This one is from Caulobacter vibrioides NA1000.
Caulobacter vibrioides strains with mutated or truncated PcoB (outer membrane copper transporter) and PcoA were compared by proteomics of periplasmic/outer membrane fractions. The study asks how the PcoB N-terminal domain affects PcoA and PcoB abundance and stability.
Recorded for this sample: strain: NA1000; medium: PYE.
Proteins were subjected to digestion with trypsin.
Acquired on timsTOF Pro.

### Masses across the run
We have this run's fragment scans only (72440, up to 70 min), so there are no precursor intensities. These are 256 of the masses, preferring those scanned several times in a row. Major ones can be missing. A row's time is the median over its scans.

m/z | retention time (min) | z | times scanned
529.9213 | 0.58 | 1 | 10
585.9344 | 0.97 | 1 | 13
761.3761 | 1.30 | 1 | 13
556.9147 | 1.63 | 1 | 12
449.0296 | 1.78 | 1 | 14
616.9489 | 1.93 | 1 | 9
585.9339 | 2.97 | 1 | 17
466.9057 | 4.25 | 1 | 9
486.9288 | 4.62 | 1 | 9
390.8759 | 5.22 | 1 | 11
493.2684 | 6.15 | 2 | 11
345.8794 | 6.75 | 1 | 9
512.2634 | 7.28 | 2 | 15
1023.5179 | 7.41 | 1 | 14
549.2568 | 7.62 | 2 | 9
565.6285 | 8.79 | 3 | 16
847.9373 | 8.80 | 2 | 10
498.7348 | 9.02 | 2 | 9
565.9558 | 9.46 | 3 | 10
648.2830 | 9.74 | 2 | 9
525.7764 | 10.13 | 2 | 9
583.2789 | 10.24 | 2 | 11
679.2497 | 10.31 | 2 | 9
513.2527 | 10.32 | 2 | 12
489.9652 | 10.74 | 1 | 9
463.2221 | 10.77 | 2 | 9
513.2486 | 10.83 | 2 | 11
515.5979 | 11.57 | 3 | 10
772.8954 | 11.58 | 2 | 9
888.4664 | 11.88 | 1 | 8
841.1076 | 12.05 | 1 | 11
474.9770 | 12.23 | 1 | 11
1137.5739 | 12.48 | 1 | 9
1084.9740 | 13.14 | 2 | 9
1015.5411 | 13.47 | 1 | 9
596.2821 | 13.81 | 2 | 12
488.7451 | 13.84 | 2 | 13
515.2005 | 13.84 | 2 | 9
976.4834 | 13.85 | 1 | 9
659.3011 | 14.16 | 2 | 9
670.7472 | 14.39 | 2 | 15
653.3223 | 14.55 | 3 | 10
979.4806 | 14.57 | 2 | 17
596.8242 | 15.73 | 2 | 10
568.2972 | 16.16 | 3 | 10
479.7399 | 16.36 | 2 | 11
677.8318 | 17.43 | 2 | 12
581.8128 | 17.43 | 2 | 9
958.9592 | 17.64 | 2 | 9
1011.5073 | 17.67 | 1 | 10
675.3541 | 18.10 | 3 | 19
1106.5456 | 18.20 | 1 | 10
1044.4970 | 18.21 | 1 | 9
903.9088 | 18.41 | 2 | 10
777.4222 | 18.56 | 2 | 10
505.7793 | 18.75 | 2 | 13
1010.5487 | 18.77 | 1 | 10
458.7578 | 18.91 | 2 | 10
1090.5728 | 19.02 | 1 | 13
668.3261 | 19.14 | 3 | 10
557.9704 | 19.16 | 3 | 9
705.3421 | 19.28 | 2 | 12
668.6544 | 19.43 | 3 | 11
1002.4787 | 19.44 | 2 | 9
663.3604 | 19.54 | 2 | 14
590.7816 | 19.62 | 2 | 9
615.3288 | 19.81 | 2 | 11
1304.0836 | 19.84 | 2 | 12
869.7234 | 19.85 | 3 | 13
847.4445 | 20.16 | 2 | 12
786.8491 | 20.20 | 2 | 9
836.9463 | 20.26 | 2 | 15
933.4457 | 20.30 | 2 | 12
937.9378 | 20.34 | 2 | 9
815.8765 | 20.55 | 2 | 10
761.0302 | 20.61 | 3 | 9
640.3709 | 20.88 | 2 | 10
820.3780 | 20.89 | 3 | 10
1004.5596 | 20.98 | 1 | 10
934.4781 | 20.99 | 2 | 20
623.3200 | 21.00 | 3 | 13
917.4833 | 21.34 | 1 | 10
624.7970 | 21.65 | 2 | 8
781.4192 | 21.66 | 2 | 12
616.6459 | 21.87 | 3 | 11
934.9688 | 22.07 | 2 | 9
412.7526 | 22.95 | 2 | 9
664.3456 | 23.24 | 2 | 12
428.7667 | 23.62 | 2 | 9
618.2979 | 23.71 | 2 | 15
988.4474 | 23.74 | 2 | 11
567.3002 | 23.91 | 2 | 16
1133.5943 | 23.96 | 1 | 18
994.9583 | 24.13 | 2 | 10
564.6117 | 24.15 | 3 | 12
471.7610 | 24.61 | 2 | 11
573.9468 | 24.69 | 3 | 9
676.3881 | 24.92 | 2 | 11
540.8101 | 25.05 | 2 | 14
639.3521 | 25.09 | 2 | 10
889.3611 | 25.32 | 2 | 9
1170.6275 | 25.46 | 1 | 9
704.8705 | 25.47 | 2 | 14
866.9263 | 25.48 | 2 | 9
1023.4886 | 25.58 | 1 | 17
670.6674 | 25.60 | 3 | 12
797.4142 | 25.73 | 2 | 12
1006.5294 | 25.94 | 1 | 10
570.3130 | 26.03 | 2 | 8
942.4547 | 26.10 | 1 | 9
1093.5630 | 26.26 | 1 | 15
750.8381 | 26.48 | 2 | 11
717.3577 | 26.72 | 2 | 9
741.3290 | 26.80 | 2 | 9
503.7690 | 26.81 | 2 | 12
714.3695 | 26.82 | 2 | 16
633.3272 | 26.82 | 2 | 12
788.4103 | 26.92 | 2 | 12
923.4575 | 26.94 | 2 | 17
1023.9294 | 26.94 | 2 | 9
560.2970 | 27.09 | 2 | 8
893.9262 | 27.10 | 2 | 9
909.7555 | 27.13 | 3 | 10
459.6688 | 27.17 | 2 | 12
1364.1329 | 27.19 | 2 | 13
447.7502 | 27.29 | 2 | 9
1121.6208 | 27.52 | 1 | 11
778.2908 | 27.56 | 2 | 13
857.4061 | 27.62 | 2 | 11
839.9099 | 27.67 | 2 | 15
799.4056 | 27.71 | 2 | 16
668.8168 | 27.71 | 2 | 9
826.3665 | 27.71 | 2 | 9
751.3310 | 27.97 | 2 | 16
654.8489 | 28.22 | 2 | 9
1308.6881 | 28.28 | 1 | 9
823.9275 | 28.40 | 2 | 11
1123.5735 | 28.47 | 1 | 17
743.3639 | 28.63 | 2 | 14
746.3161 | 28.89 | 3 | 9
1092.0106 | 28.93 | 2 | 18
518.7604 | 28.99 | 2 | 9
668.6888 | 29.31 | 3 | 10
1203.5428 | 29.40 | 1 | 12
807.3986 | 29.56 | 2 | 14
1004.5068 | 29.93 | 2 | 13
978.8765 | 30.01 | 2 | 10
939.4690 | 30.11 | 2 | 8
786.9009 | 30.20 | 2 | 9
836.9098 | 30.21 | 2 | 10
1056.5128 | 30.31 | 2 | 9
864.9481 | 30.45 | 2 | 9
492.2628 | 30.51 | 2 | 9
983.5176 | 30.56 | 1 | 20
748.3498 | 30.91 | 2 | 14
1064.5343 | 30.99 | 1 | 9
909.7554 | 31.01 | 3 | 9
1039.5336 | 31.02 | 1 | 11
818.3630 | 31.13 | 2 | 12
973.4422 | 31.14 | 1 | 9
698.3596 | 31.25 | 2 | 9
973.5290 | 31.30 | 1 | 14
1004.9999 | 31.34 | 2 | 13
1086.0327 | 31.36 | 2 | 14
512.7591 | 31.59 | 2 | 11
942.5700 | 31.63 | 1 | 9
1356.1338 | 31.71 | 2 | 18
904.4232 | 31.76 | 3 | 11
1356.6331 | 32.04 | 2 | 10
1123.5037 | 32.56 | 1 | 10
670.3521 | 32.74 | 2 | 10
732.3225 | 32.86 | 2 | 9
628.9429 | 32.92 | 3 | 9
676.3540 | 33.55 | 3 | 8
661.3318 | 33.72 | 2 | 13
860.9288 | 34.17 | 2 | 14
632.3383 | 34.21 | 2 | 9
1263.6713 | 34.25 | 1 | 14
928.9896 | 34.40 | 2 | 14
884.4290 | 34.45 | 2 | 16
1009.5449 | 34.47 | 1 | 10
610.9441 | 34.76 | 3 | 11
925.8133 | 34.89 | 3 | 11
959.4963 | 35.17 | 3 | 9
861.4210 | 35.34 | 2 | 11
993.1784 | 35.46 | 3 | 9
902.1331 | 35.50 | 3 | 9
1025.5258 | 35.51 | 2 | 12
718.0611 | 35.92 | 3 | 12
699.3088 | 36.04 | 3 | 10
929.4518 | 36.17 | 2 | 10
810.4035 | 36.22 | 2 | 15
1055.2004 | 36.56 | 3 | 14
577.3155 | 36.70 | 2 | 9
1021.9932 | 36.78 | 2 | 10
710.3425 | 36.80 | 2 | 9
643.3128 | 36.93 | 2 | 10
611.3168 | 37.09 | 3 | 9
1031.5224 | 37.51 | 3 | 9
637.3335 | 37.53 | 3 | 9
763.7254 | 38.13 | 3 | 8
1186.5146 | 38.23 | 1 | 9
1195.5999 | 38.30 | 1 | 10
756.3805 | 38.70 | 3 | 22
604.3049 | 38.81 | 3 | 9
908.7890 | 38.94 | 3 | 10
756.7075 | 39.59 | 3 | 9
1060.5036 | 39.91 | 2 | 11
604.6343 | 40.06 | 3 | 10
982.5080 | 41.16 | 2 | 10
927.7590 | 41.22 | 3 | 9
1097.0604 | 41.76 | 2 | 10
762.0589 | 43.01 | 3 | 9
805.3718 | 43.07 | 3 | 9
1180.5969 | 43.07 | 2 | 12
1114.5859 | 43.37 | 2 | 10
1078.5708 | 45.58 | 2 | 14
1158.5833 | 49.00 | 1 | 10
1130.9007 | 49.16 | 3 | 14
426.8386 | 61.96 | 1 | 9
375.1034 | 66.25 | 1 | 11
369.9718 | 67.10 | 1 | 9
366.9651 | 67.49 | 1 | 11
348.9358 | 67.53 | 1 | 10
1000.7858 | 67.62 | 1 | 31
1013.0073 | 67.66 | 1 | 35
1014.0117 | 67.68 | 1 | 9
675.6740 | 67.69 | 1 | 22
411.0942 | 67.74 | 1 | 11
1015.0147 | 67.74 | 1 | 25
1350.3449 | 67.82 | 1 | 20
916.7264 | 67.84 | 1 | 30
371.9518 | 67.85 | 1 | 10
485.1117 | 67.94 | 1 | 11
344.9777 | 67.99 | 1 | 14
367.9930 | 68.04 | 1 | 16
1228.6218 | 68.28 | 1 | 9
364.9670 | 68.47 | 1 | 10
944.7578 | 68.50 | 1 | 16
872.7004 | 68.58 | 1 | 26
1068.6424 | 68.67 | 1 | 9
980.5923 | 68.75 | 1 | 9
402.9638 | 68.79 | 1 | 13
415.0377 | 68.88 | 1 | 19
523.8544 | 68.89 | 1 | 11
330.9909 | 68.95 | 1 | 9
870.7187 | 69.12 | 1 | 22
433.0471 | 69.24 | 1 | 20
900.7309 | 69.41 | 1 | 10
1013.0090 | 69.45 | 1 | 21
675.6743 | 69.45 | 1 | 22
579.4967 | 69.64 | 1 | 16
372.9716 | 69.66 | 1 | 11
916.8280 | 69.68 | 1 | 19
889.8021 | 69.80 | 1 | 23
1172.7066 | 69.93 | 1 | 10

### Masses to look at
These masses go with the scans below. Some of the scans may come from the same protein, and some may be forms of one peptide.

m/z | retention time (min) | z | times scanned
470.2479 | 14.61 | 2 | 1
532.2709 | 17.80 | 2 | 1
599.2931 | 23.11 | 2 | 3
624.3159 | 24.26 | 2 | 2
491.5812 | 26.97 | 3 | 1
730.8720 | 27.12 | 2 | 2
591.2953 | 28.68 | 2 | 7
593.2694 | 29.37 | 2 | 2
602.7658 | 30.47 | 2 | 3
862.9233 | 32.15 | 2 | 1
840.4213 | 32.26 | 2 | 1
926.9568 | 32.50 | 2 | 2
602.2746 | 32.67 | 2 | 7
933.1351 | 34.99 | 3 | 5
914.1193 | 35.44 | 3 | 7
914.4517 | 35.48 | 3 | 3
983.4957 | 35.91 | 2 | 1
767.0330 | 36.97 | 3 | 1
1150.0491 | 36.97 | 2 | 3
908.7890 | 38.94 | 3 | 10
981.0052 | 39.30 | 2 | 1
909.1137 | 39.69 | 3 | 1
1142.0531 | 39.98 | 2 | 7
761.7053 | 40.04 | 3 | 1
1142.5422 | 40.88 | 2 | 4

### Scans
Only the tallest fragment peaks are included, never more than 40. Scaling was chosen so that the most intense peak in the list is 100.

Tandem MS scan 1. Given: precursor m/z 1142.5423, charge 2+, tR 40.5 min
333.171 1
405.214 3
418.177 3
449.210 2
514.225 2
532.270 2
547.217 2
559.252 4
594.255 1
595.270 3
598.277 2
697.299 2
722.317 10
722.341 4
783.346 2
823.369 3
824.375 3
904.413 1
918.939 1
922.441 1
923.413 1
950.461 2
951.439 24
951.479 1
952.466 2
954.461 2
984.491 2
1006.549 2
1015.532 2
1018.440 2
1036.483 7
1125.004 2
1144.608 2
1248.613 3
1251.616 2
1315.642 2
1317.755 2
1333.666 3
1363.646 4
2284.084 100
Peak annotations: 333.171 y3+ +ADK; 595.270 y5+ +FN(deam); 783.346 y7+ +ST; 951.439 y9+ +PA; 1248.613 y12+ +PSI; 559.252 b5+; 722.317 b6+ +Y; 823.369 b7+ +T; 922.441 b8+ +V; 1036.483 b9+ +N; 1333.666 b12+ +PSI; 918.939 y17-NH3++; 904.413 b8-H2O+; 1315.642 b12-H2O+; 2284.084 p+; 405.214 internal-LQY; 824.375 b7+ iso1
Proposed peptide: GEMLQYTVNPSIPASTFN(deam)ADK
Reliability: probable
Source protein: TonB dependent receptor (CCNA_03615, A0A0H3CDK2)

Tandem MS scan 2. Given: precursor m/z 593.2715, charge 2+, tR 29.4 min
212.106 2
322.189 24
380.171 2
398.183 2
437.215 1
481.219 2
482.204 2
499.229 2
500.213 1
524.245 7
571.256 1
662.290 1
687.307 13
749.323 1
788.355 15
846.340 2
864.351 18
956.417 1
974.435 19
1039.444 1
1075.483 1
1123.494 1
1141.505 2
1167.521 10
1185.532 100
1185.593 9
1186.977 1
Peak annotations: 322.189 y2+ +FR; 437.215 y3+ +D; 524.245 y4+ +S; 687.307 y5+ +Y; 788.355 y6+ +T; 974.435 y7+ +W; 212.106 b2+ +QT(-h2o); 398.183 b3+ +W; 499.229 b4+ +T; 662.290 b5+ +Y; 749.323 b6+ +S; 864.351 b7+ +D; 956.417 y7-H2O+; 380.171 b3-H2O+; 481.219 b4-H2O+; 482.204 b4-NH3+; 846.340 b7-H2O+; 1185.532 p+
Proposed peptide: QT(-h2o)WTYSDFR
Reliability: favoured
Source protein: TonB dependent receptor (CCNA_03615, A0A0H3CDK2), if the peptide is right

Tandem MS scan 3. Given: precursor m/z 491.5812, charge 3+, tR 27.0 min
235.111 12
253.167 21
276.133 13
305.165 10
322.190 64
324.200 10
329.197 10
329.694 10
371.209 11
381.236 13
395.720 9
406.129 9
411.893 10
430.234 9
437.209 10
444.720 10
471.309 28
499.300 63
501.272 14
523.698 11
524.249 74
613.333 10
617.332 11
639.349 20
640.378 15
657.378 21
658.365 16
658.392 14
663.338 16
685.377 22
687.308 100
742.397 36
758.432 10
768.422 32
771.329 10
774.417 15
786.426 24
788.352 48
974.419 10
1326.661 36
Peak annotations: 322.190 y2+ +FR; 437.209 y3+ +D; 524.249 y4+ +S; 687.308 y5+ +Y; 788.352 y6+ +T; 974.419 y7+ +W; 499.300 b4+; 685.377 b5+ +W; 786.426 b6+ +T; 305.165 y2-NH3+; 771.329 y6-NH3+; 253.167 b2-NH3+; 768.422 b6-H2O+; 657.378 a5+; 758.432 a6+
Proposed peptide: IRQTWTYSDFR
Reliability: secure
Source protein: TonB dependent receptor (CCNA_03615, A0A0H3CDK2)

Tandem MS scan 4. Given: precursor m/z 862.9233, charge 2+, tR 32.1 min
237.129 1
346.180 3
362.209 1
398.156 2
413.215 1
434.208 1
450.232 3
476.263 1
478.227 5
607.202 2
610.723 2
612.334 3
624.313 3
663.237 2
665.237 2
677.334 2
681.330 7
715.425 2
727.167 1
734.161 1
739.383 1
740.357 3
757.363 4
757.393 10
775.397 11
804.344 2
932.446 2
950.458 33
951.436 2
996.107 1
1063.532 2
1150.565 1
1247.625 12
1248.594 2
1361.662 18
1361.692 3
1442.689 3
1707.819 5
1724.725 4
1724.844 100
Peak annotations: 950.458 y9+; 1063.532 y10+ +I; 1150.565 y11+ +S; 1247.625 y12+ +P; 624.313 y12++; 1361.662 y13+ +N; 681.330 y13++; 478.227 b4+; 775.397 b7+ +PSI; 677.334 y6-H2O+; 932.446 y9-H2O+; 346.180 b3-H2O+; 757.393 b7-H2O+; 450.232 a4+; 1724.844 p+
Proposed peptide: YTVNPSIPASTFNADK
Reliability: probable
Source protein: TonB dependent receptor (CCNA_03615, A0A0H3CDK2)

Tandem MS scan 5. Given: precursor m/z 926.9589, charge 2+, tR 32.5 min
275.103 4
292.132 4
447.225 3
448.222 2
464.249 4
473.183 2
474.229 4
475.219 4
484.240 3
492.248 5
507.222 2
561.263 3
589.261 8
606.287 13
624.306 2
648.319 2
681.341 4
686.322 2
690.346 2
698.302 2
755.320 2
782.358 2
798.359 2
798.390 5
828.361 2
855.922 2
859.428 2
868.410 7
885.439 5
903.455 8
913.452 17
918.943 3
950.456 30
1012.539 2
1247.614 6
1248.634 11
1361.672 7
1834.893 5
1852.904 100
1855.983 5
Against scan 4, this peptide measures about 128.07 Da heavier. The peaks in common include scan 4's y9+, y12+, y12++, y13+ and y13++. Shifted by that mass: that scan's b4+ to 606.287 (b5+ here), b7+ to 903.455 (b8+ here).
Peak annotations: 447.225 y4+; 782.358 y7+ +STF; 950.456 y9+ +PA; 1247.614 y12+ +PSI; 624.306 y12++; 1361.672 y13+ +N; 681.341 y13++; 292.132 b2+ +QY; 492.248 b4+ +TV; 606.287 b5+ +N; 903.455 b8+ +PSI; 275.103 b2-NH3+; 474.229 b4-H2O+; 475.219 b4-NH3+; 589.261 b5-NH3+; 686.322 b6-NH3+; 885.439 b8-H2O+; 464.249 a4+; 1852.904 p+
Proposed peptide: QYTVNPSIPASTFNADK
Reliability: probable
Source protein: TonB dependent receptor (CCNA_03615, A0A0H3CDK2)

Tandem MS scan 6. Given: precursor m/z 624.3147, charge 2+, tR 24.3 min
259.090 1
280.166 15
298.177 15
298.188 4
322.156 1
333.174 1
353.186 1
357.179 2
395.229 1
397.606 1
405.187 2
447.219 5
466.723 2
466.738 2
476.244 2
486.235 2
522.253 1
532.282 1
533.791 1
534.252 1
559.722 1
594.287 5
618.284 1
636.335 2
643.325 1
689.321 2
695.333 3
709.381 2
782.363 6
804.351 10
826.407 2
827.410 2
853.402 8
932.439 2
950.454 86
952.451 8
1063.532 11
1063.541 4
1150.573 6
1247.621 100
Against scan 4, this peptide measures about 477.22 Da lighter. The peaks in common include that scan's y9+, y10+ and y11+. Shifted by that mass: that scan's b7+ to 298.177 (b3+ here).
Peak annotations: 333.174 y3+ +ADK; 447.219 y4+ +N; 594.287 y5+ +F; 695.333 y6+ +T; 782.363 y7+ +S; 853.402 y8+ +A; 950.454 y9+ +P; 1063.541 y10+ +I; 1150.573 y11+ +S; 298.177 b3+ +PSI; 395.229 b4+ +P; 932.439 y9-H2O+; 466.723 y9-H2O++; 280.166 b3-H2O+; 636.335 b7-H2O+; 1247.621 p+; 357.179 internal-PAST; 618.284 internal-PASTFN
Proposed peptide: PSIPASTFNADK
Reliability: secure
Source protein: TonB dependent receptor (CCNA_03615, A0A0H3CDK2)

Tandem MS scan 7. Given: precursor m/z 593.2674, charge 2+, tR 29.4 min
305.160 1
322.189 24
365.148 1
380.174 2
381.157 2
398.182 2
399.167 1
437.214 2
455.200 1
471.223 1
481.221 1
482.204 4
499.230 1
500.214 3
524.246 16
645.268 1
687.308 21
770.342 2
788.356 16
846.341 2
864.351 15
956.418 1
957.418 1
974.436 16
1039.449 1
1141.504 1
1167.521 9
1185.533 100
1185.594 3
Compared with scan 3, this peptide measures about 287.20 Da lighter. Shared peaks include scan 3's y2+, y3+, y4+, y5+, y6+ and y7+. Moved by the same mass: that scan's b5+ to 398.182 (b3+ here), b6+ to 499.230 (b4+ here).
Peak annotations: 322.189 y2+ +FR; 437.214 y3+ +D; 524.246 y4+ +S; 687.308 y5+ +Y; 788.356 y6+ +T; 974.436 y7+ +W; 398.182 b3+ +QT(-h2o)W; 499.230 b4+ +T; 864.351 b7+ +YSD; 305.160 y2-NH3+; 770.342 y6-H2O+; 956.418 y7-H2O+; 957.418 y7-NH3+; 380.174 b3-H2O+; 381.157 b3-NH3+; 481.221 b4-H2O+; 482.204 b4-NH3+; 645.268 b5-NH3+; 846.341 b7-H2O+; 1185.533 p+
Proposed peptide: QT(-h2o)WTYSDFR
Reliability: probable
Source protein: TonB dependent receptor (CCNA_03615, A0A0H3CDK2)

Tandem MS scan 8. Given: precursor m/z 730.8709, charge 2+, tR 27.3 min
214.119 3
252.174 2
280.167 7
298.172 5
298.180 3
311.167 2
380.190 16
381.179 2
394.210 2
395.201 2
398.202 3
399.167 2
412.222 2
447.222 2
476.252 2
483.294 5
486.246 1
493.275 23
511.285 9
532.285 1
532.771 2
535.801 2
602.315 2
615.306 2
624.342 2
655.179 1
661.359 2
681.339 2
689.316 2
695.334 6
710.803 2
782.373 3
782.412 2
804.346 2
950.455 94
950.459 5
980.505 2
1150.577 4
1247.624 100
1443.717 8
Compared with scan 6, this peptide measures about 213.11 Da heavier. The peaks in common include that scan's y4+, y6+, y7+, y9+ and y11+. Shifted by that mass: that scan's b3+ to 511.285 (b5+ here).
Peak annotations: 447.222 y4+; 695.334 y6+ +TF; 782.373 y7+ +S; 950.459 y9+ +PA; 532.285 y10++ +I; 1150.577 y11+ +S; 1247.624 y12+ +P; 681.339 y13++ +N; 214.119 b2+ +VN; 311.167 b3+ +P; 398.202 b4+ +S; 511.285 b5+ +I; 615.306 y12-H2O++; 380.190 b4-H2O+; 381.179 b4-NH3+; 493.275 b5-H2O+; 661.359 b7-H2O+; 483.294 a5+; 412.222 internal-NPSI
Proposed peptide: VNPSIPASTFNADK
Reliability: secure
Source protein: TonB dependent receptor (CCNA_03615, A0A0H3CDK2)

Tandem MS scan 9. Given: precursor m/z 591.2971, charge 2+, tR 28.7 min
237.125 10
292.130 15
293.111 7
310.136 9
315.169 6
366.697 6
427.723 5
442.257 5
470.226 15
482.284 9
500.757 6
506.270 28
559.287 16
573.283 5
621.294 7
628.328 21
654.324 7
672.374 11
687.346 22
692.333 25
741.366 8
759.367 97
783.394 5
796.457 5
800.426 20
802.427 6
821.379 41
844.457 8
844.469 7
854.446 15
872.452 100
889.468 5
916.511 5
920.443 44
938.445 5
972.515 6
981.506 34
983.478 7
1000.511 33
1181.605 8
Peak annotations: 310.136 y2+ +QY; 981.506 y8+; 628.328 b6+; 759.367 b7+ +M; 872.452 b8+ +L; 1000.511 b9+ +Q; 500.757 b9++; 292.130 y2-H2O+; 293.111 y2-NH3+; 741.366 b7-H2O+; 854.446 b8-H2O+; 427.723 b8-H2O++; 983.478 b9-NH3+; 844.457 a8+; 972.515 a9+
Proposed peptide: AELKGEMLQY
Reliability: secure
Source protein: TonB dependent receptor (CCNA_03615, A0A0H3CDK2)

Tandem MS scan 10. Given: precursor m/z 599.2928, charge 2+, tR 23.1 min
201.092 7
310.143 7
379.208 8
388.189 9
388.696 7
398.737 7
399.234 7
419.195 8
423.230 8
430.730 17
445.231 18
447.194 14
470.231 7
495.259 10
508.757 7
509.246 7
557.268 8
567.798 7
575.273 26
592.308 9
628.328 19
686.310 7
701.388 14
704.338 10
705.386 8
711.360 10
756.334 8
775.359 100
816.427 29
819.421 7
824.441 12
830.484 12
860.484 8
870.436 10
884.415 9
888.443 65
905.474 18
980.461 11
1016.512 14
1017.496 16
Against scan 9, this peptide measures about 15.99 Da heavier. Shared peaks include scan 9's b6+ and y2+. Moved by the same mass, divided by the ion's charge: that scan's b7+ to 775.359, b8+ to 888.443, b9+ to 1016.512, b9++ to 508.757.
Peak annotations: 310.143 y2+ +QY; 423.230 y3+ +L; 756.334 y6+ +GEM(ox); 884.415 y7+ +K; 628.328 b6+; 775.359 b7+ +M(ox); 388.189 b7++; 888.443 b8+ +L; 1016.512 b9+ +Q; 508.757 b9++; 980.461 y8-NH3+; 870.436 b8-H2O+; 447.194 internal-GEM(ox)L
Proposed peptide: AELKGEM(ox)LQY
Reliability: secure
Source protein: TonB dependent receptor (CCNA_03615, A0A0H3CDK2)

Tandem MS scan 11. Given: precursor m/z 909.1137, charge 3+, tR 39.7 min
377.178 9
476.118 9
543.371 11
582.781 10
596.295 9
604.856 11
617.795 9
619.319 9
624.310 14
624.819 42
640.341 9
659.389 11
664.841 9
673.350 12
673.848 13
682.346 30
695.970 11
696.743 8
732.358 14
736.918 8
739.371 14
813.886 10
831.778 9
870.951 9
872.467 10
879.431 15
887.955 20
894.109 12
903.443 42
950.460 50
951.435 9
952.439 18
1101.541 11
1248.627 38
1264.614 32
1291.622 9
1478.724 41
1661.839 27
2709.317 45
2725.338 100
Peak annotations: 951.435 y9+; 1248.627 y12+ +PSI; 624.819 y12++; 872.467 b8+; 1264.614 b11+ +QYT; 682.346 b12++ +V; 739.371 b13++ +N; 1661.839 b15+ +PS; 887.955 b16++ +I; 624.310 b11-NH3++; 673.350 b12-H2O++; 673.848 b12-NH3++; 879.431 b16-NH3++; 903.443 p-NH3+++; 2725.338 p+
Proposed peptide: AELKGEMLQYTVNPSIPASTFN(deam)ADK
Reliability: uncertain
Alternatives: AELKGEMLQYTVNPSIPASTFNADK via the M+1 peak, outside chance; AELKGEMLQYTVN(deam)PSIPASTFNADK, outside chance
Source protein: TonB dependent receptor (CCNA_03615, A0A0H3CDK2), if the peptide is right

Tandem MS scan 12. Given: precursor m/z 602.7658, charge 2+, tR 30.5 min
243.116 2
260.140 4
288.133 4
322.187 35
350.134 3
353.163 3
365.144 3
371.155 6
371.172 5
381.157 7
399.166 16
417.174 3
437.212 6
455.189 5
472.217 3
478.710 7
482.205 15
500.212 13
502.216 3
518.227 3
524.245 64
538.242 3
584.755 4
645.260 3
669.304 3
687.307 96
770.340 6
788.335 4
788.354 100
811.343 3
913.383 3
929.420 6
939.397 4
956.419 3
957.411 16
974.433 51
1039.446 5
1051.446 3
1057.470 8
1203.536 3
Compared with scan 7, this peptide measures about 19.00 Da heavier. Recurring here: that scan's y2+, y3+, y4+, y5+, y6+ and y7+. Shifted by that mass: that scan's b3+ to 417.174, b4+ to 518.227.
Peak annotations: 322.187 y2+ +FR; 437.212 y3+ +D; 524.245 y4+ +S; 687.307 y5+ +Y; 788.354 y6+ +T; 974.433 y7+ +W; 538.242 y8++ +T; 417.174 b3+ +Q(deam)TW; 518.227 b4+ +T; 770.340 y6-H2O+; 956.419 y7-H2O+; 957.411 y7-NH3+; 478.710 y7-H2O++; 1057.470 y8-H2O+; 399.166 b3-H2O+; 500.212 b4-H2O+; 260.140 internal-TW-CO; 288.133 internal-TW; 350.134 internal-SDF
Proposed peptide: Q(deam)TWTYSDFR
Reliability: secure
Source protein: TonB dependent receptor (CCNA_03615, A0A0H3CDK2)

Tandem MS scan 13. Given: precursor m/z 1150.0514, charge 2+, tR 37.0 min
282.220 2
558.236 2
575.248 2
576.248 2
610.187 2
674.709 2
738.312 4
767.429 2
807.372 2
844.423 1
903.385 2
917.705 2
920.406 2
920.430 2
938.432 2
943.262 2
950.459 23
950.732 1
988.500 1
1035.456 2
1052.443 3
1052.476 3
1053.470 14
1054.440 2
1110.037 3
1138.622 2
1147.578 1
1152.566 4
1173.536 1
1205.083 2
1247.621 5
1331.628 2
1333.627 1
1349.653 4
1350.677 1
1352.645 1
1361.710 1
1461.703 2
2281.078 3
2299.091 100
Against scan 5, this peptide measures about 446.18 Da heavier. The peaks in common include that scan's y9+ and y12+. Moved by the same mass: scan 5's b2+ to 738.312 (b6+ here), b4+ to 938.432 (b8+ here), b5+ to 1052.476 (b9+ here), b8+ to 1349.653 (b12+ here).
Peak annotations: 950.459 y9+; 1247.621 y12+ +PSI; 575.248 b5+; 738.312 b6+ +Y; 938.432 b8+ +TV; 1052.476 b9+ +N; 1349.653 b12+ +PSI; 920.430 b8-H2O+; 1035.456 b9-NH3+; 1331.628 b12-H2O+; 2299.091 p+
Proposed peptide: GEM(ox)LQYTVNPSIPASTFNADK
Reliability: probable
Source protein: TonB dependent receptor (CCNA_03615, A0A0H3CDK2)

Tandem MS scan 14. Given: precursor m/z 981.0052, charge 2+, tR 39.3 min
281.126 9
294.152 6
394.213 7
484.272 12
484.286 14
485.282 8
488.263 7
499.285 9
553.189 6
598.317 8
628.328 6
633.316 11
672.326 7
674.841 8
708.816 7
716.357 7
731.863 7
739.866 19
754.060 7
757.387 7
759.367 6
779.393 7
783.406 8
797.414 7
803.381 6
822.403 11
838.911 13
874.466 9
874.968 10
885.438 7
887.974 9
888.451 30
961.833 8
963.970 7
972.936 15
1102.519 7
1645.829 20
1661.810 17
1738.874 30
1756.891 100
Peak annotations: 484.272 y5+; 598.317 y6+ +N; 499.285 b5+; 628.328 b6+ +E; 759.367 b7+ +M; 1661.810 b15+; 822.403 b15-H2O++; 1756.891 b16-H2O+
Proposed peptide: AELKGEMLQYTVNPSIPA
Reliability: probable
Source protein: TonB dependent receptor (CCNA_03615, A0A0H3CDK2)

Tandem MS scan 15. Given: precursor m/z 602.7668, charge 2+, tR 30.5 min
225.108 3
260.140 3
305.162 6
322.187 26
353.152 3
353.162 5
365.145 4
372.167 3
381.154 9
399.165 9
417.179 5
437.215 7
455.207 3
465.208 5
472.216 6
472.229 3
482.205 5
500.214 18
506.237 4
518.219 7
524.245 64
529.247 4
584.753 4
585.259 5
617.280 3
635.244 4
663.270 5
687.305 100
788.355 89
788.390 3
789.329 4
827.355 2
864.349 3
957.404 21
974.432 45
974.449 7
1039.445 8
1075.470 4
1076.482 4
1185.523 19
Same precursor as scan 12 and at about the same time. The peaks in common include that scan's b3+, b4+, y2+, y3+, y4+, y5+, y6+ and y7+.
Peak annotations: 322.187 y2+ +FR; 437.215 y3+ +D; 524.245 y4+ +S; 687.305 y5+ +Y; 788.355 y6+ +T; 974.432 y7+ +W; 1075.470 y8+ +T; 417.179 b3+ +Q(deam)TW; 518.219 b4+ +T; 305.162 y2-NH3+; 506.237 y4-H2O+; 957.404 y7-NH3+; 529.247 y8-H2O++; 399.165 b3-H2O+; 500.214 b4-H2O+; 663.270 b5-H2O+; 1076.482 y8+ iso1
Proposed peptide: Q(deam)TWTYSDFR
Reliability: secure
Source protein: TonB dependent receptor (CCNA_03615, A0A0H3CDK2)

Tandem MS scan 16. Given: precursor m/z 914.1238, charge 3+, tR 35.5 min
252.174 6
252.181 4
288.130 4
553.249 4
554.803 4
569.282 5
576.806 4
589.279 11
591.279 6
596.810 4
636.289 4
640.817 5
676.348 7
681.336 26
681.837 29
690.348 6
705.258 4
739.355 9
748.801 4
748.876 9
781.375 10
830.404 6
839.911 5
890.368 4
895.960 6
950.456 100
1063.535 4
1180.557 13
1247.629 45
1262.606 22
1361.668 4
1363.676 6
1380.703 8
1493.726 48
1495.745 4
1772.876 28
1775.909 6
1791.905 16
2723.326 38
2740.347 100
Relative to scan 13, this peptide measures about 441.26 Da heavier. Recurring here: that scan's y9+ and y12+. Shifted by that mass: scan 13's b9+ to 1493.726 (b13+ here).
Peak annotations: 950.456 y9+; 1063.535 y10+ +I; 1247.629 y12+ +PS; 1361.668 y13+ +N; 681.336 y13++; 640.817 b11++; 690.348 b12++ +V; 1493.726 b13+ +N; 895.960 b16++ +PSI; 1262.606 b11-H2O+; 681.837 b12-NH3++; 830.404 b15-H2O++; 1772.876 b16-H2O+; 2740.347 p+
Proposed peptide: AELKGEM(ox)LQYTVNPSIPASTFNADK
Reliability: uncertain
Source protein: TonB dependent receptor (CCNA_03615, A0A0H3CDK2), if the peptide is right

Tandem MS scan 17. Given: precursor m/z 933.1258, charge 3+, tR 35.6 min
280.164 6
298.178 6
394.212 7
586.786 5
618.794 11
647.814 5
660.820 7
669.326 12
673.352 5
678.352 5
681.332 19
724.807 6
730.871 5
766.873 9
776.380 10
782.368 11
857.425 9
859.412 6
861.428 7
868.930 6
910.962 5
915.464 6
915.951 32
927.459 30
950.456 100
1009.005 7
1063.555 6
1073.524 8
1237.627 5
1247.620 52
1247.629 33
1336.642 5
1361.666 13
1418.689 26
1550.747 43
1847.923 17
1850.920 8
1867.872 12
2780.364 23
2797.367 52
Peak annotations: 782.368 y7+; 950.456 y9+ +PA; 1063.555 y10+ +I; 1247.629 y12+ +PS; 1361.666 y13+ +N; 681.332 y13++; 730.871 y14++ +V; 1073.524 b9+; 618.794 b10++ +Y; 669.326 b11++ +T; 1550.747 b13+ +VN; 1847.923 b16+ +PSI; 660.820 b11-NH3++; 1418.689 b12-H2O+; 766.873 b13-H2O++; 859.412 b15-NH3++; 915.464 b16-H2O++; 915.951 b16-NH3++; 927.459 p-NH3+++; 2797.367 p+; 280.164 internal-PSI-H2O; 298.178 internal-PSI
Proposed peptide: AELK(cam)GEM(ox)LQYTVNPSIPASTFNADK
Reliability: outside chance
Source protein: TonB dependent receptor (CCNA_03615, A0A0H3CDK2), if the peptide is right

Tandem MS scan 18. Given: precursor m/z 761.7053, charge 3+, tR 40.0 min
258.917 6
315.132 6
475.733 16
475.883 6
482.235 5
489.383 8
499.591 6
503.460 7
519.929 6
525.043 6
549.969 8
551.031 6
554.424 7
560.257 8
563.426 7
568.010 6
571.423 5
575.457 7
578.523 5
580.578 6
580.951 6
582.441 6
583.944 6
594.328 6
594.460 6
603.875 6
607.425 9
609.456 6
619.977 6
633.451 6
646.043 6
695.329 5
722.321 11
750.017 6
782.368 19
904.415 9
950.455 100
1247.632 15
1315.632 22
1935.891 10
Relative to scan 1, the neutral mass is about 0.98 Da lighter. Shared peaks include scan 1's b6+. Moved by the same mass: that scan's y7+ to 782.368, y9+ to 950.455, y12+ to 1247.632.
Peak annotations: 695.329 y6+; 782.368 y7+ +S; 950.455 y9+ +PA; 475.733 y9++; 1247.632 y12+ +PSI; 722.321 b6+; 904.415 b8-H2O+; 1315.632 b12-H2O+
Proposed peptide: GEMLQYTVNPSIPASTFNADK
Reliability: probable
Source protein: TonB dependent receptor (CCNA_03615, A0A0H3CDK2)

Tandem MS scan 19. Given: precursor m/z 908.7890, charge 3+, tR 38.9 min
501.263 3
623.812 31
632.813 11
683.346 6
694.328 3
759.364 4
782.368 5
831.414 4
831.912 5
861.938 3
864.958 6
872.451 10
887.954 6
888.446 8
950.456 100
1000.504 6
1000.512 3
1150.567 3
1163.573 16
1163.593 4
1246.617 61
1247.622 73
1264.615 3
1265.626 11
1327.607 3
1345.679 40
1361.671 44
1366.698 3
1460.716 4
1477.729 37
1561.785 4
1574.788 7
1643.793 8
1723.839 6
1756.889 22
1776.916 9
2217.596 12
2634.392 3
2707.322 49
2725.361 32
Relative to scan 18, the neutral mass is about 441.25 Da heavier. Recurring here: that scan's y7+, y9+ and y12+. Moved by the same mass: that scan's b6+ to 1163.573 (b10+ here).
Peak annotations: 782.368 y7+; 950.456 y9+ +PA; 1150.567 y11+ +SI; 1247.622 y12+ +P; 1361.671 y13+ +N; 1460.716 y14+ +V; 1561.785 y15+ +T; 759.364 b7+; 872.451 b8+ +L; 1000.512 b9+ +Q; 1163.573 b10+ +Y; 1264.615 b11+ +T; 632.813 b11++; 1477.729 b13+ +VN; 1574.788 b14+ +P; 831.414 b15++ +S; 887.954 b16++ +I; 1246.617 b11-H2O+; 623.812 b11-H2O++; 1345.679 b12-H2O+; 1643.793 b15-H2O+; 1756.889 b16-H2O+; 831.912 b15++ iso1
Proposed peptide: AELKGEMLQYTVNPSIPASTFNADK
Reliability: probable
Source protein: TonB dependent receptor (CCNA_03615, A0A0H3CDK2)

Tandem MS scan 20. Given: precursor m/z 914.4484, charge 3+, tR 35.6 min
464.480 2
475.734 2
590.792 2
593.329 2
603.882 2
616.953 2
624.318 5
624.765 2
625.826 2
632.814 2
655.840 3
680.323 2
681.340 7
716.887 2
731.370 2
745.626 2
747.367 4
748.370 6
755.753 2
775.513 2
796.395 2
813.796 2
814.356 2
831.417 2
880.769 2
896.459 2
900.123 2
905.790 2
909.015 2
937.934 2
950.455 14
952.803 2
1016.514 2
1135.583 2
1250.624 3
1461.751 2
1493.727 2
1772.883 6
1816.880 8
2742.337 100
Peak annotations: 950.455 y9+; 475.734 y9++; 624.318 y12++ +PSI; 681.340 y13++ +N; 1016.514 b9+; 1493.727 b13+; 747.367 b13++; 1772.883 b16-H2O+
Proposed peptide: AELKGEM(ox)LQYTVNPSIPASTFNADK via the M+1 peak
Reliability: outside chance
Alternatives: AELKGEM(ox)LQYTVN(deam)PSIPASTFNADK, outside chance
Source protein: TonB dependent receptor (CCNA_03615, A0A0H3CDK2), if the peptide is right

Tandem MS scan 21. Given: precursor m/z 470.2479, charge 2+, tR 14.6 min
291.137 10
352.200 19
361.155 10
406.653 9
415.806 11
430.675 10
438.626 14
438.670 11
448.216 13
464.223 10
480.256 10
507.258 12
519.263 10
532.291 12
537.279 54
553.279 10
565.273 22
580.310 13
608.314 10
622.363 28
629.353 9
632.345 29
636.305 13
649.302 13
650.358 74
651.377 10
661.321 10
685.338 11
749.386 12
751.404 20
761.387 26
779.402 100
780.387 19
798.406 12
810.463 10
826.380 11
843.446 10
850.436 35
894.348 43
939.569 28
Peak annotations: 352.200 b3+ +TLH; 480.256 b4+ +Q; 537.279 b5+ +G; 650.358 b6+ +I; 779.402 b7+ +E; 850.436 b8+ +A; 519.263 b5-H2O+; 632.345 b6-H2O+; 761.387 b7-H2O+; 622.363 a6+; 751.404 a7+
Proposed peptide: TLHQGIEAA
Reliability: secure
Source protein: TonB dependent receptor (CCNA_03615, A0A0H3CDK2)

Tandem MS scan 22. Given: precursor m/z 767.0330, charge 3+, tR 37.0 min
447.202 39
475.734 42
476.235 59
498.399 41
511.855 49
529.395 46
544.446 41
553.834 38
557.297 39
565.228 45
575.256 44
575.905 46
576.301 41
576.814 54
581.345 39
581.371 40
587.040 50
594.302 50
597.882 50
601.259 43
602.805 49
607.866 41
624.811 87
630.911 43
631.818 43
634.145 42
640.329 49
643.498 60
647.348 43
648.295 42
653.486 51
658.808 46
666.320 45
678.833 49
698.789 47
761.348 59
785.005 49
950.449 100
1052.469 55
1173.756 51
Same neutral mass as scan 13, in a different charge state and at about the same time. Recurring here: scan 13's b5+, b9+ and y9+.
Peak annotations: 950.449 y9+; 475.734 y9++; 575.256 b5+; 1052.469 b9+; 761.348 p-NH3+++
Proposed peptide: GEM(ox)LQYTVNPSIPASTFNADK
Reliability: uncertain
Source protein: TonB dependent receptor (CCNA_03615, A0A0H3CDK2), if the peptide is right

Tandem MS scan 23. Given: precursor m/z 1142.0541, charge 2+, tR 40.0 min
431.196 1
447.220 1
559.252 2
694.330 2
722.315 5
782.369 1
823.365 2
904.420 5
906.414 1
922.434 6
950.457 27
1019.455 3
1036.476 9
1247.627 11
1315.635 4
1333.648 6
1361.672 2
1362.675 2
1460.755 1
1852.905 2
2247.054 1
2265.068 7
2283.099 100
Same neutral mass as scan 18, in a different charge state and at about the same time. Shared peaks include scan 18's b6+, y7+, y9+ and y12+.
Peak annotations: 447.220 y4+; 782.369 y7+ +STF; 950.457 y9+ +PA; 1247.627 y12+ +PSI; 1361.672 y13+ +N; 1852.905 y17+; 431.196 b4+; 559.252 b5+ +Q; 722.315 b6+ +Y; 823.365 b7+ +T; 922.434 b8+ +V; 1036.476 b9+ +N; 1333.648 b12+ +PSI; 904.420 b8-H2O+; 1019.455 b9-NH3+; 1315.635 b12-H2O+; 2283.099 p+; 1362.675 y13+ iso1
Proposed peptide: GEMLQYTVNPSIPASTFNADK
Reliability: probable
Source protein: TonB dependent receptor (CCNA_03615, A0A0H3CDK2)

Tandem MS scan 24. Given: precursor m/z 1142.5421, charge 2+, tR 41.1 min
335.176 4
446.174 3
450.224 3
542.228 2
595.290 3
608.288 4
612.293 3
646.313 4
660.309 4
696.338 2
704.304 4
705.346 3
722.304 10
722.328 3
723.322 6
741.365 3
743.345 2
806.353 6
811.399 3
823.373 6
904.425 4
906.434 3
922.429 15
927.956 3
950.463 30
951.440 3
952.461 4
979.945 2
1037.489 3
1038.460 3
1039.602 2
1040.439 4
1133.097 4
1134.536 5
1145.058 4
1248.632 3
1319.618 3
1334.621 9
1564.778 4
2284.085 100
Peak annotations: 950.463 y9+; 722.328 b6+; 823.373 b7+ +T; 922.429 b8+ +V; 1037.489 b9+ +N(deam); 1134.536 b10+ +P; 1334.621 b12+ +SI; 542.228 b5-NH3+; 704.304 b6-H2O+; 806.353 b7-NH3+; 904.425 b8-H2O+; 2284.085 p+
Proposed peptide: GEMLQYTVN(deam)PSIPASTFNADK
Reliability: outside chance
Alternatives: GEMLQYTVNPSIPASTFN(deam)ADK, outside chance
Source protein: TonB dependent receptor (CCNA_03615, A0A0H3CDK2), if the peptide is right

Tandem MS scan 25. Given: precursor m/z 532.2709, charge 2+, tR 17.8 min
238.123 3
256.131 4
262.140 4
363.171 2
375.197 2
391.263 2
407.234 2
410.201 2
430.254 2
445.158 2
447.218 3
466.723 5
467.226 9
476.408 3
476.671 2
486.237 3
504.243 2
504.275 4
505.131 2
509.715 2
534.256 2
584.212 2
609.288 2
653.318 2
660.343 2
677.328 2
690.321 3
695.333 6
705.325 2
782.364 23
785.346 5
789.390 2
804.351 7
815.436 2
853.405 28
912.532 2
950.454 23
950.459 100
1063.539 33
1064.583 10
Compared with scan 6, the neutral mass is about 184.09 Da lighter. Recurring here: that scan's y4+, y6+, y7+, y8+ and y9+.
Peak annotations: 262.140 y2+ +DK; 447.218 y4+ +NA; 695.333 y6+ +TF; 782.364 y7+ +S; 853.405 y8+ +A; 950.459 y9+ +P; 677.328 y6-H2O+; 466.723 y9-H2O++; 467.226 y9-NH3++; 1063.539 p+; 504.243 internal-PASTF
Proposed peptide: IPASTFNADK
Reliability: secure
Source protein: TonB dependent receptor (CCNA_03615, A0A0H3CDK2)

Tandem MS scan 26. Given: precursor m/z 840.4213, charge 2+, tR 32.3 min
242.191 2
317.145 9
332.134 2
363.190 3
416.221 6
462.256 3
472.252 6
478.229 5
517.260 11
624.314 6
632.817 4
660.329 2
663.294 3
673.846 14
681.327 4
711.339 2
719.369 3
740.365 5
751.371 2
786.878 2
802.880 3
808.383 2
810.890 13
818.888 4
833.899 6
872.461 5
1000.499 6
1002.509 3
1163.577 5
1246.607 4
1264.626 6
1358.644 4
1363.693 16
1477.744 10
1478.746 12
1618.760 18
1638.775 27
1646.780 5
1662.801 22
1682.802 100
Relative to scan 9, the neutral mass is about 498.25 Da heavier. The peaks in common include scan 9's b8+ and b9+. Moved by the same mass: scan 9's y2+ to 808.383 (y7+ here).
Peak annotations: 317.145 y3+ +NPS; 416.221 y4+ +V; 517.260 y5+ +T; 808.383 y7+ +QY; 872.461 b8+; 1000.499 b9+ +Q; 1163.577 b10+ +Y; 1264.626 b11+ +T; 632.817 b11++; 1363.693 b12+ +V; 1477.744 b13+ +N; 663.294 y6-NH3+; 1246.607 b11-H2O+; 673.846 b12-NH3++; 478.229 internal-YTVN; 1478.746 b13+ iso1
Proposed peptide: AELKGEMLQYTVNPS
Reliability: secure
Source protein: TonB dependent receptor (CCNA_03615, A0A0H3CDK2)

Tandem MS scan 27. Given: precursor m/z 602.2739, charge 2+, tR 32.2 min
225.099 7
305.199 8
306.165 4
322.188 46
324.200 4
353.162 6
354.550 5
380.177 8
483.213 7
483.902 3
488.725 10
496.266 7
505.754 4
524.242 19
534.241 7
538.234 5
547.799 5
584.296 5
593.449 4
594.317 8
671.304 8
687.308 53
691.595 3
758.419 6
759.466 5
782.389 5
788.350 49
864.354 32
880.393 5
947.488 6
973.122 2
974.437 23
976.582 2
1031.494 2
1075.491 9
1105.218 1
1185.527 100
Relative to scan 12, this peptide measures about 0.98 Da lighter. Recurring here: that scan's y2+, y4+, y5+, y6+ and y7+.
Peak annotations: 322.188 y2+ +FR; 524.242 y4+ +SD; 687.308 y5+ +Y; 788.350 y6+ +T; 974.437 y7+ +W; 1075.491 y8+ +T; 864.354 b7-H2O+
Proposed peptide: QTWTYSDFR
Reliability: secure
Source protein: TonB dependent receptor (CCNA_03615, A0A0H3CDK2)

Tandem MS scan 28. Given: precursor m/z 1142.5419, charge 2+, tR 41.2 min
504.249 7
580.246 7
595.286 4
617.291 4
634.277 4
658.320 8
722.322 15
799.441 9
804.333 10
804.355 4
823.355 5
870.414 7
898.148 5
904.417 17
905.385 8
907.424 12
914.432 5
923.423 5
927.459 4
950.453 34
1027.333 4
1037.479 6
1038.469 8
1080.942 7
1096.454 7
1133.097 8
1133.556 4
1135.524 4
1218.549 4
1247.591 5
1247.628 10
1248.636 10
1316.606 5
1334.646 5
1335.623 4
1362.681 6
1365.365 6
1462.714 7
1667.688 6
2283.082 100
Against scan 18, this peptide measures about 0.98 Da heavier. The peaks in common include that scan's b6+, y9+ and y12+.
Peak annotations: 950.453 y9+; 1247.628 y12+ +PSI; 1362.681 y13+ +N(deam); 927.459 y17++; 722.322 b6+; 823.355 b7+ +T; 1037.479 b9+ +VN(deam); 1334.646 b12+ +PSI; 904.417 b8-H2O+; 1316.606 b12-H2O+; 1133.556 p-H2O++; 504.249 internal-PASTF; 1248.636 y12+ iso1
Proposed peptide: GEMLQYTVN(deam)PSIPASTFNADK
Reliability: probable
Source protein: TonB dependent receptor (CCNA_03615, A0A0H3CDK2)

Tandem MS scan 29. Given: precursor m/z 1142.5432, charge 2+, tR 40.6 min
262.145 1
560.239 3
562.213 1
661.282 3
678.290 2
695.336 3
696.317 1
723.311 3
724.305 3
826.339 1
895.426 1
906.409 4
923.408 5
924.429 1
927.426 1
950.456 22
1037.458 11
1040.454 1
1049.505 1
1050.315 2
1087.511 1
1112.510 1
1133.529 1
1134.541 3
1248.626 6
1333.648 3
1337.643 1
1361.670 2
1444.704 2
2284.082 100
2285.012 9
Against scan 23, the neutral mass is about 0.98 Da heavier. Shared peaks include scan 23's y9+ and y13+. Moved by the same mass: scan 23's b5+ to 560.239, b8+ to 923.408, b9+ to 1037.458.
Peak annotations: 695.336 y6+; 950.456 y9+ +PAS; 1361.670 y13+; 1049.505 y19++; 560.239 b5+; 923.408 b8+ +YTV; 1037.458 b9+ +N; 895.426 a8+; 1133.529 p-H2O++; 2284.082 p+
Proposed peptide: GEMLQ(deam)YTVNPSIPASTFNADK
Reliability: probable
Source protein: TonB dependent receptor (CCNA_03615, A0A0H3CDK2)

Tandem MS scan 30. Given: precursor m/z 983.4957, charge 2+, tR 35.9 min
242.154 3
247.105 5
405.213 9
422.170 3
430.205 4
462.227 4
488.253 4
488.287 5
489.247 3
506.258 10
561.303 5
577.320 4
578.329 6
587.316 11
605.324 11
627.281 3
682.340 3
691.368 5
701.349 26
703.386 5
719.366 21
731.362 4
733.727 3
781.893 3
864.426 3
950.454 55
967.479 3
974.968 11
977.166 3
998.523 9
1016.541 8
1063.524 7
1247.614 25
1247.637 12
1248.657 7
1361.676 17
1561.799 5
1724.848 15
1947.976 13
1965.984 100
Against scan 5, this peptide measures about 113.07 Da heavier. Shared peaks include scan 5's y9+, y12+ and y13+. Moved by the same mass: scan 5's b2+ to 405.213 (b3+ here), b4+ to 605.324 (b5+ here), b5+ to 719.366 (b6+ here), b8+ to 1016.541 (b9+ here).
Peak annotations: 950.454 y9+; 1063.524 y10+ +I; 1247.637 y12+ +PS; 1361.676 y13+ +N; 1561.799 y15+ +TV; 1724.848 y16+ +Y; 242.154 b2+ +LQ; 405.213 b3+ +Y; 506.258 b4+ +T; 605.324 b5+ +V; 719.366 b6+ +N; 1016.541 b9+ +PSI; 488.253 b4-H2O+; 587.316 b5-H2O+; 701.349 b6-H2O+; 998.523 b9-H2O+; 974.968 p-NH3++; 1965.984 p+
Proposed peptide: LQYTVNPSIPASTFNADK
Reliability: probable
Source protein: TonB dependent receptor (CCNA_03615, A0A0H3CDK2)

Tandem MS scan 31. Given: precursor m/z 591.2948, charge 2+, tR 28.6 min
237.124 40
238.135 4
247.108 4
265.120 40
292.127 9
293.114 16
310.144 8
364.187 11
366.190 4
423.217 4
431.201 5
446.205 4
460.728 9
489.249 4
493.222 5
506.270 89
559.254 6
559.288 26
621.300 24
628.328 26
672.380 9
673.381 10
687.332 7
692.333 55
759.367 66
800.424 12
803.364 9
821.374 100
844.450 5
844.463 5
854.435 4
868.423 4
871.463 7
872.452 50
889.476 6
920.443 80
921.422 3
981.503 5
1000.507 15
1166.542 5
Same precursor as scan 9 and at about the same time. Recurring here: that scan's b6+, b7+, b8+, b9+ and y8+.
Peak annotations: 868.423 y7+; 981.503 y8+ +L; 628.328 b6+; 759.367 b7+ +M; 872.452 b8+ +L; 1000.507 b9+ +Q; 292.127 y2-H2O+; 293.114 y2-NH3+; 854.435 b8-H2O+; 446.205 internal-KGEM
Proposed peptide: AELKGEMLQY
Reliability: secure
Source protein: TonB dependent receptor (CCNA_03615, A0A0H3CDK2)

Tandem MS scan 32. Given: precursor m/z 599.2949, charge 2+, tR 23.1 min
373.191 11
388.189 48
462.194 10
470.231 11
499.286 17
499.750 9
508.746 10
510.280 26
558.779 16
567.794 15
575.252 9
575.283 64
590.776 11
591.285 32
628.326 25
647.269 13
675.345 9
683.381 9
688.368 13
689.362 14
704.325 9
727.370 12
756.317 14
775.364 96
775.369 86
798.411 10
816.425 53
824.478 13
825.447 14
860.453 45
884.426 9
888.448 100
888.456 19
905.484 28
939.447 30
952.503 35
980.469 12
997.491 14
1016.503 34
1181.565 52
The same precursor as scan 10 and at about the same time. Shared peaks include that scan's b6+, b7+, b7++, b8+, b9+, y6+ and y7+.
Peak annotations: 756.317 y6+; 884.426 y7+ +K; 997.491 y8+ +L; 499.286 b5+; 628.326 b6+ +E; 775.364 b7+ +M(ox); 388.189 b7++; 888.448 b8+ +L; 1016.503 b9+ +Q; 980.469 y8-NH3+; 952.503 b9-CH4SO+; 499.750 b9-H2O++; 860.453 a8+; 590.776 p-NH3++
Proposed peptide: AELKGEM(ox)LQY
Reliability: secure
Source protein: TonB dependent receptor (CCNA_03615, A0A0H3CDK2)

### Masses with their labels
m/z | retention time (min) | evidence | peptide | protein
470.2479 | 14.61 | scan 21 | TLHQGIEAA | TonB dependent receptor (A0A0H3CDK2)
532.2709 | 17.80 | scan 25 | IPASTFNADK | TonB dependent receptor (A0A0H3CDK2)
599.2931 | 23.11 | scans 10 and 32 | AELKGEM(ox)LQY | TonB dependent receptor (A0A0H3CDK2)
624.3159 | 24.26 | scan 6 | PSIPASTFNADK | TonB dependent receptor (A0A0H3CDK2)
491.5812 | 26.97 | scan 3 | IRQTWTYSDFR | TonB dependent receptor (A0A0H3CDK2)
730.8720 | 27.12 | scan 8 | VNPSIPASTFNADK | TonB dependent receptor (A0A0H3CDK2)
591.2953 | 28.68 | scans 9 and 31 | AELKGEMLQY | TonB dependent receptor (A0A0H3CDK2)
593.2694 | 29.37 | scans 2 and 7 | QT(-h2o)WTYSDFR | TonB dependent receptor (A0A0H3CDK2)
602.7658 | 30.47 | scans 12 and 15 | Q(deam)TWTYSDFR | TonB dependent receptor (A0A0H3CDK2)
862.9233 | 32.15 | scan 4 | YTVNPSIPASTFNADK | TonB dependent receptor (A0A0H3CDK2)
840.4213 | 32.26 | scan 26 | AELKGEMLQYTVNPS | TonB dependent receptor (A0A0H3CDK2)
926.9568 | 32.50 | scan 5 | QYTVNPSIPASTFNADK | TonB dependent receptor (A0A0H3CDK2)
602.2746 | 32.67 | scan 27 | QTWTYSDFR | TonB dependent receptor (A0A0H3CDK2)
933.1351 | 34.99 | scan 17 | AELK(cam)GEM(ox)LQYTVNPSIPASTFNADK (only a guess) | TonB dependent receptor (A0A0H3CDK2), if the peptide is right
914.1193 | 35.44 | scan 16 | AELKGEM(ox)LQYTVNPSIPASTFNADK (uncertain) | TonB dependent receptor (A0A0H3CDK2), if the peptide is right
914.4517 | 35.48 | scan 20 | AELKGEM(ox)LQYTVNPSIPASTFNADK via the M+1 peak (only a guess) | TonB dependent receptor (A0A0H3CDK2), if the peptide is right
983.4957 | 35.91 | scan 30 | LQYTVNPSIPASTFNADK | TonB dependent receptor (A0A0H3CDK2)
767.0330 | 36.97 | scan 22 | GEM(ox)LQYTVNPSIPASTFNADK (uncertain) | TonB dependent receptor (A0A0H3CDK2), if the peptide is right
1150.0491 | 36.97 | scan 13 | GEM(ox)LQYTVNPSIPASTFNADK | TonB dependent receptor (A0A0H3CDK2)
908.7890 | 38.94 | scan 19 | AELKGEMLQYTVNPSIPASTFNADK | TonB dependent receptor (A0A0H3CDK2)
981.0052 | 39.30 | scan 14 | AELKGEMLQYTVNPSIPA | TonB dependent receptor (A0A0H3CDK2)
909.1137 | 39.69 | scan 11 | AELKGEMLQYTVNPSIPASTFN(deam)ADK (only a guess) | TonB dependent receptor (A0A0H3CDK2), if the peptide is right
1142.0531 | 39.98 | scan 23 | GEMLQYTVNPSIPASTFNADK | TonB dependent receptor (A0A0H3CDK2)
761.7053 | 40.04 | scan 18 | GEMLQYTVNPSIPASTFNADK | TonB dependent receptor (A0A0H3CDK2)
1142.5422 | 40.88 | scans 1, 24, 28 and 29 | GEMLQYTVN(deam)PSIPASTFNADK | TonB dependent receptor (A0A0H3CDK2)

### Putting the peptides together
- Scans 1, 3, 4, 5, 6, 7, 8, 9, 10, 12, 13, 14, 15, 18, 19, 21, 23, 25, 26, 27, 28, 29, 30, 31 and 32: 14 peptides of TonB dependent receptor (CCNA_03615, A0A0H3CDK2). These scans cover residues 512-545 and 556-566 of its 686 residues. Scans 2, 11, 16, 17, 20, 22 and 24 may belong here too.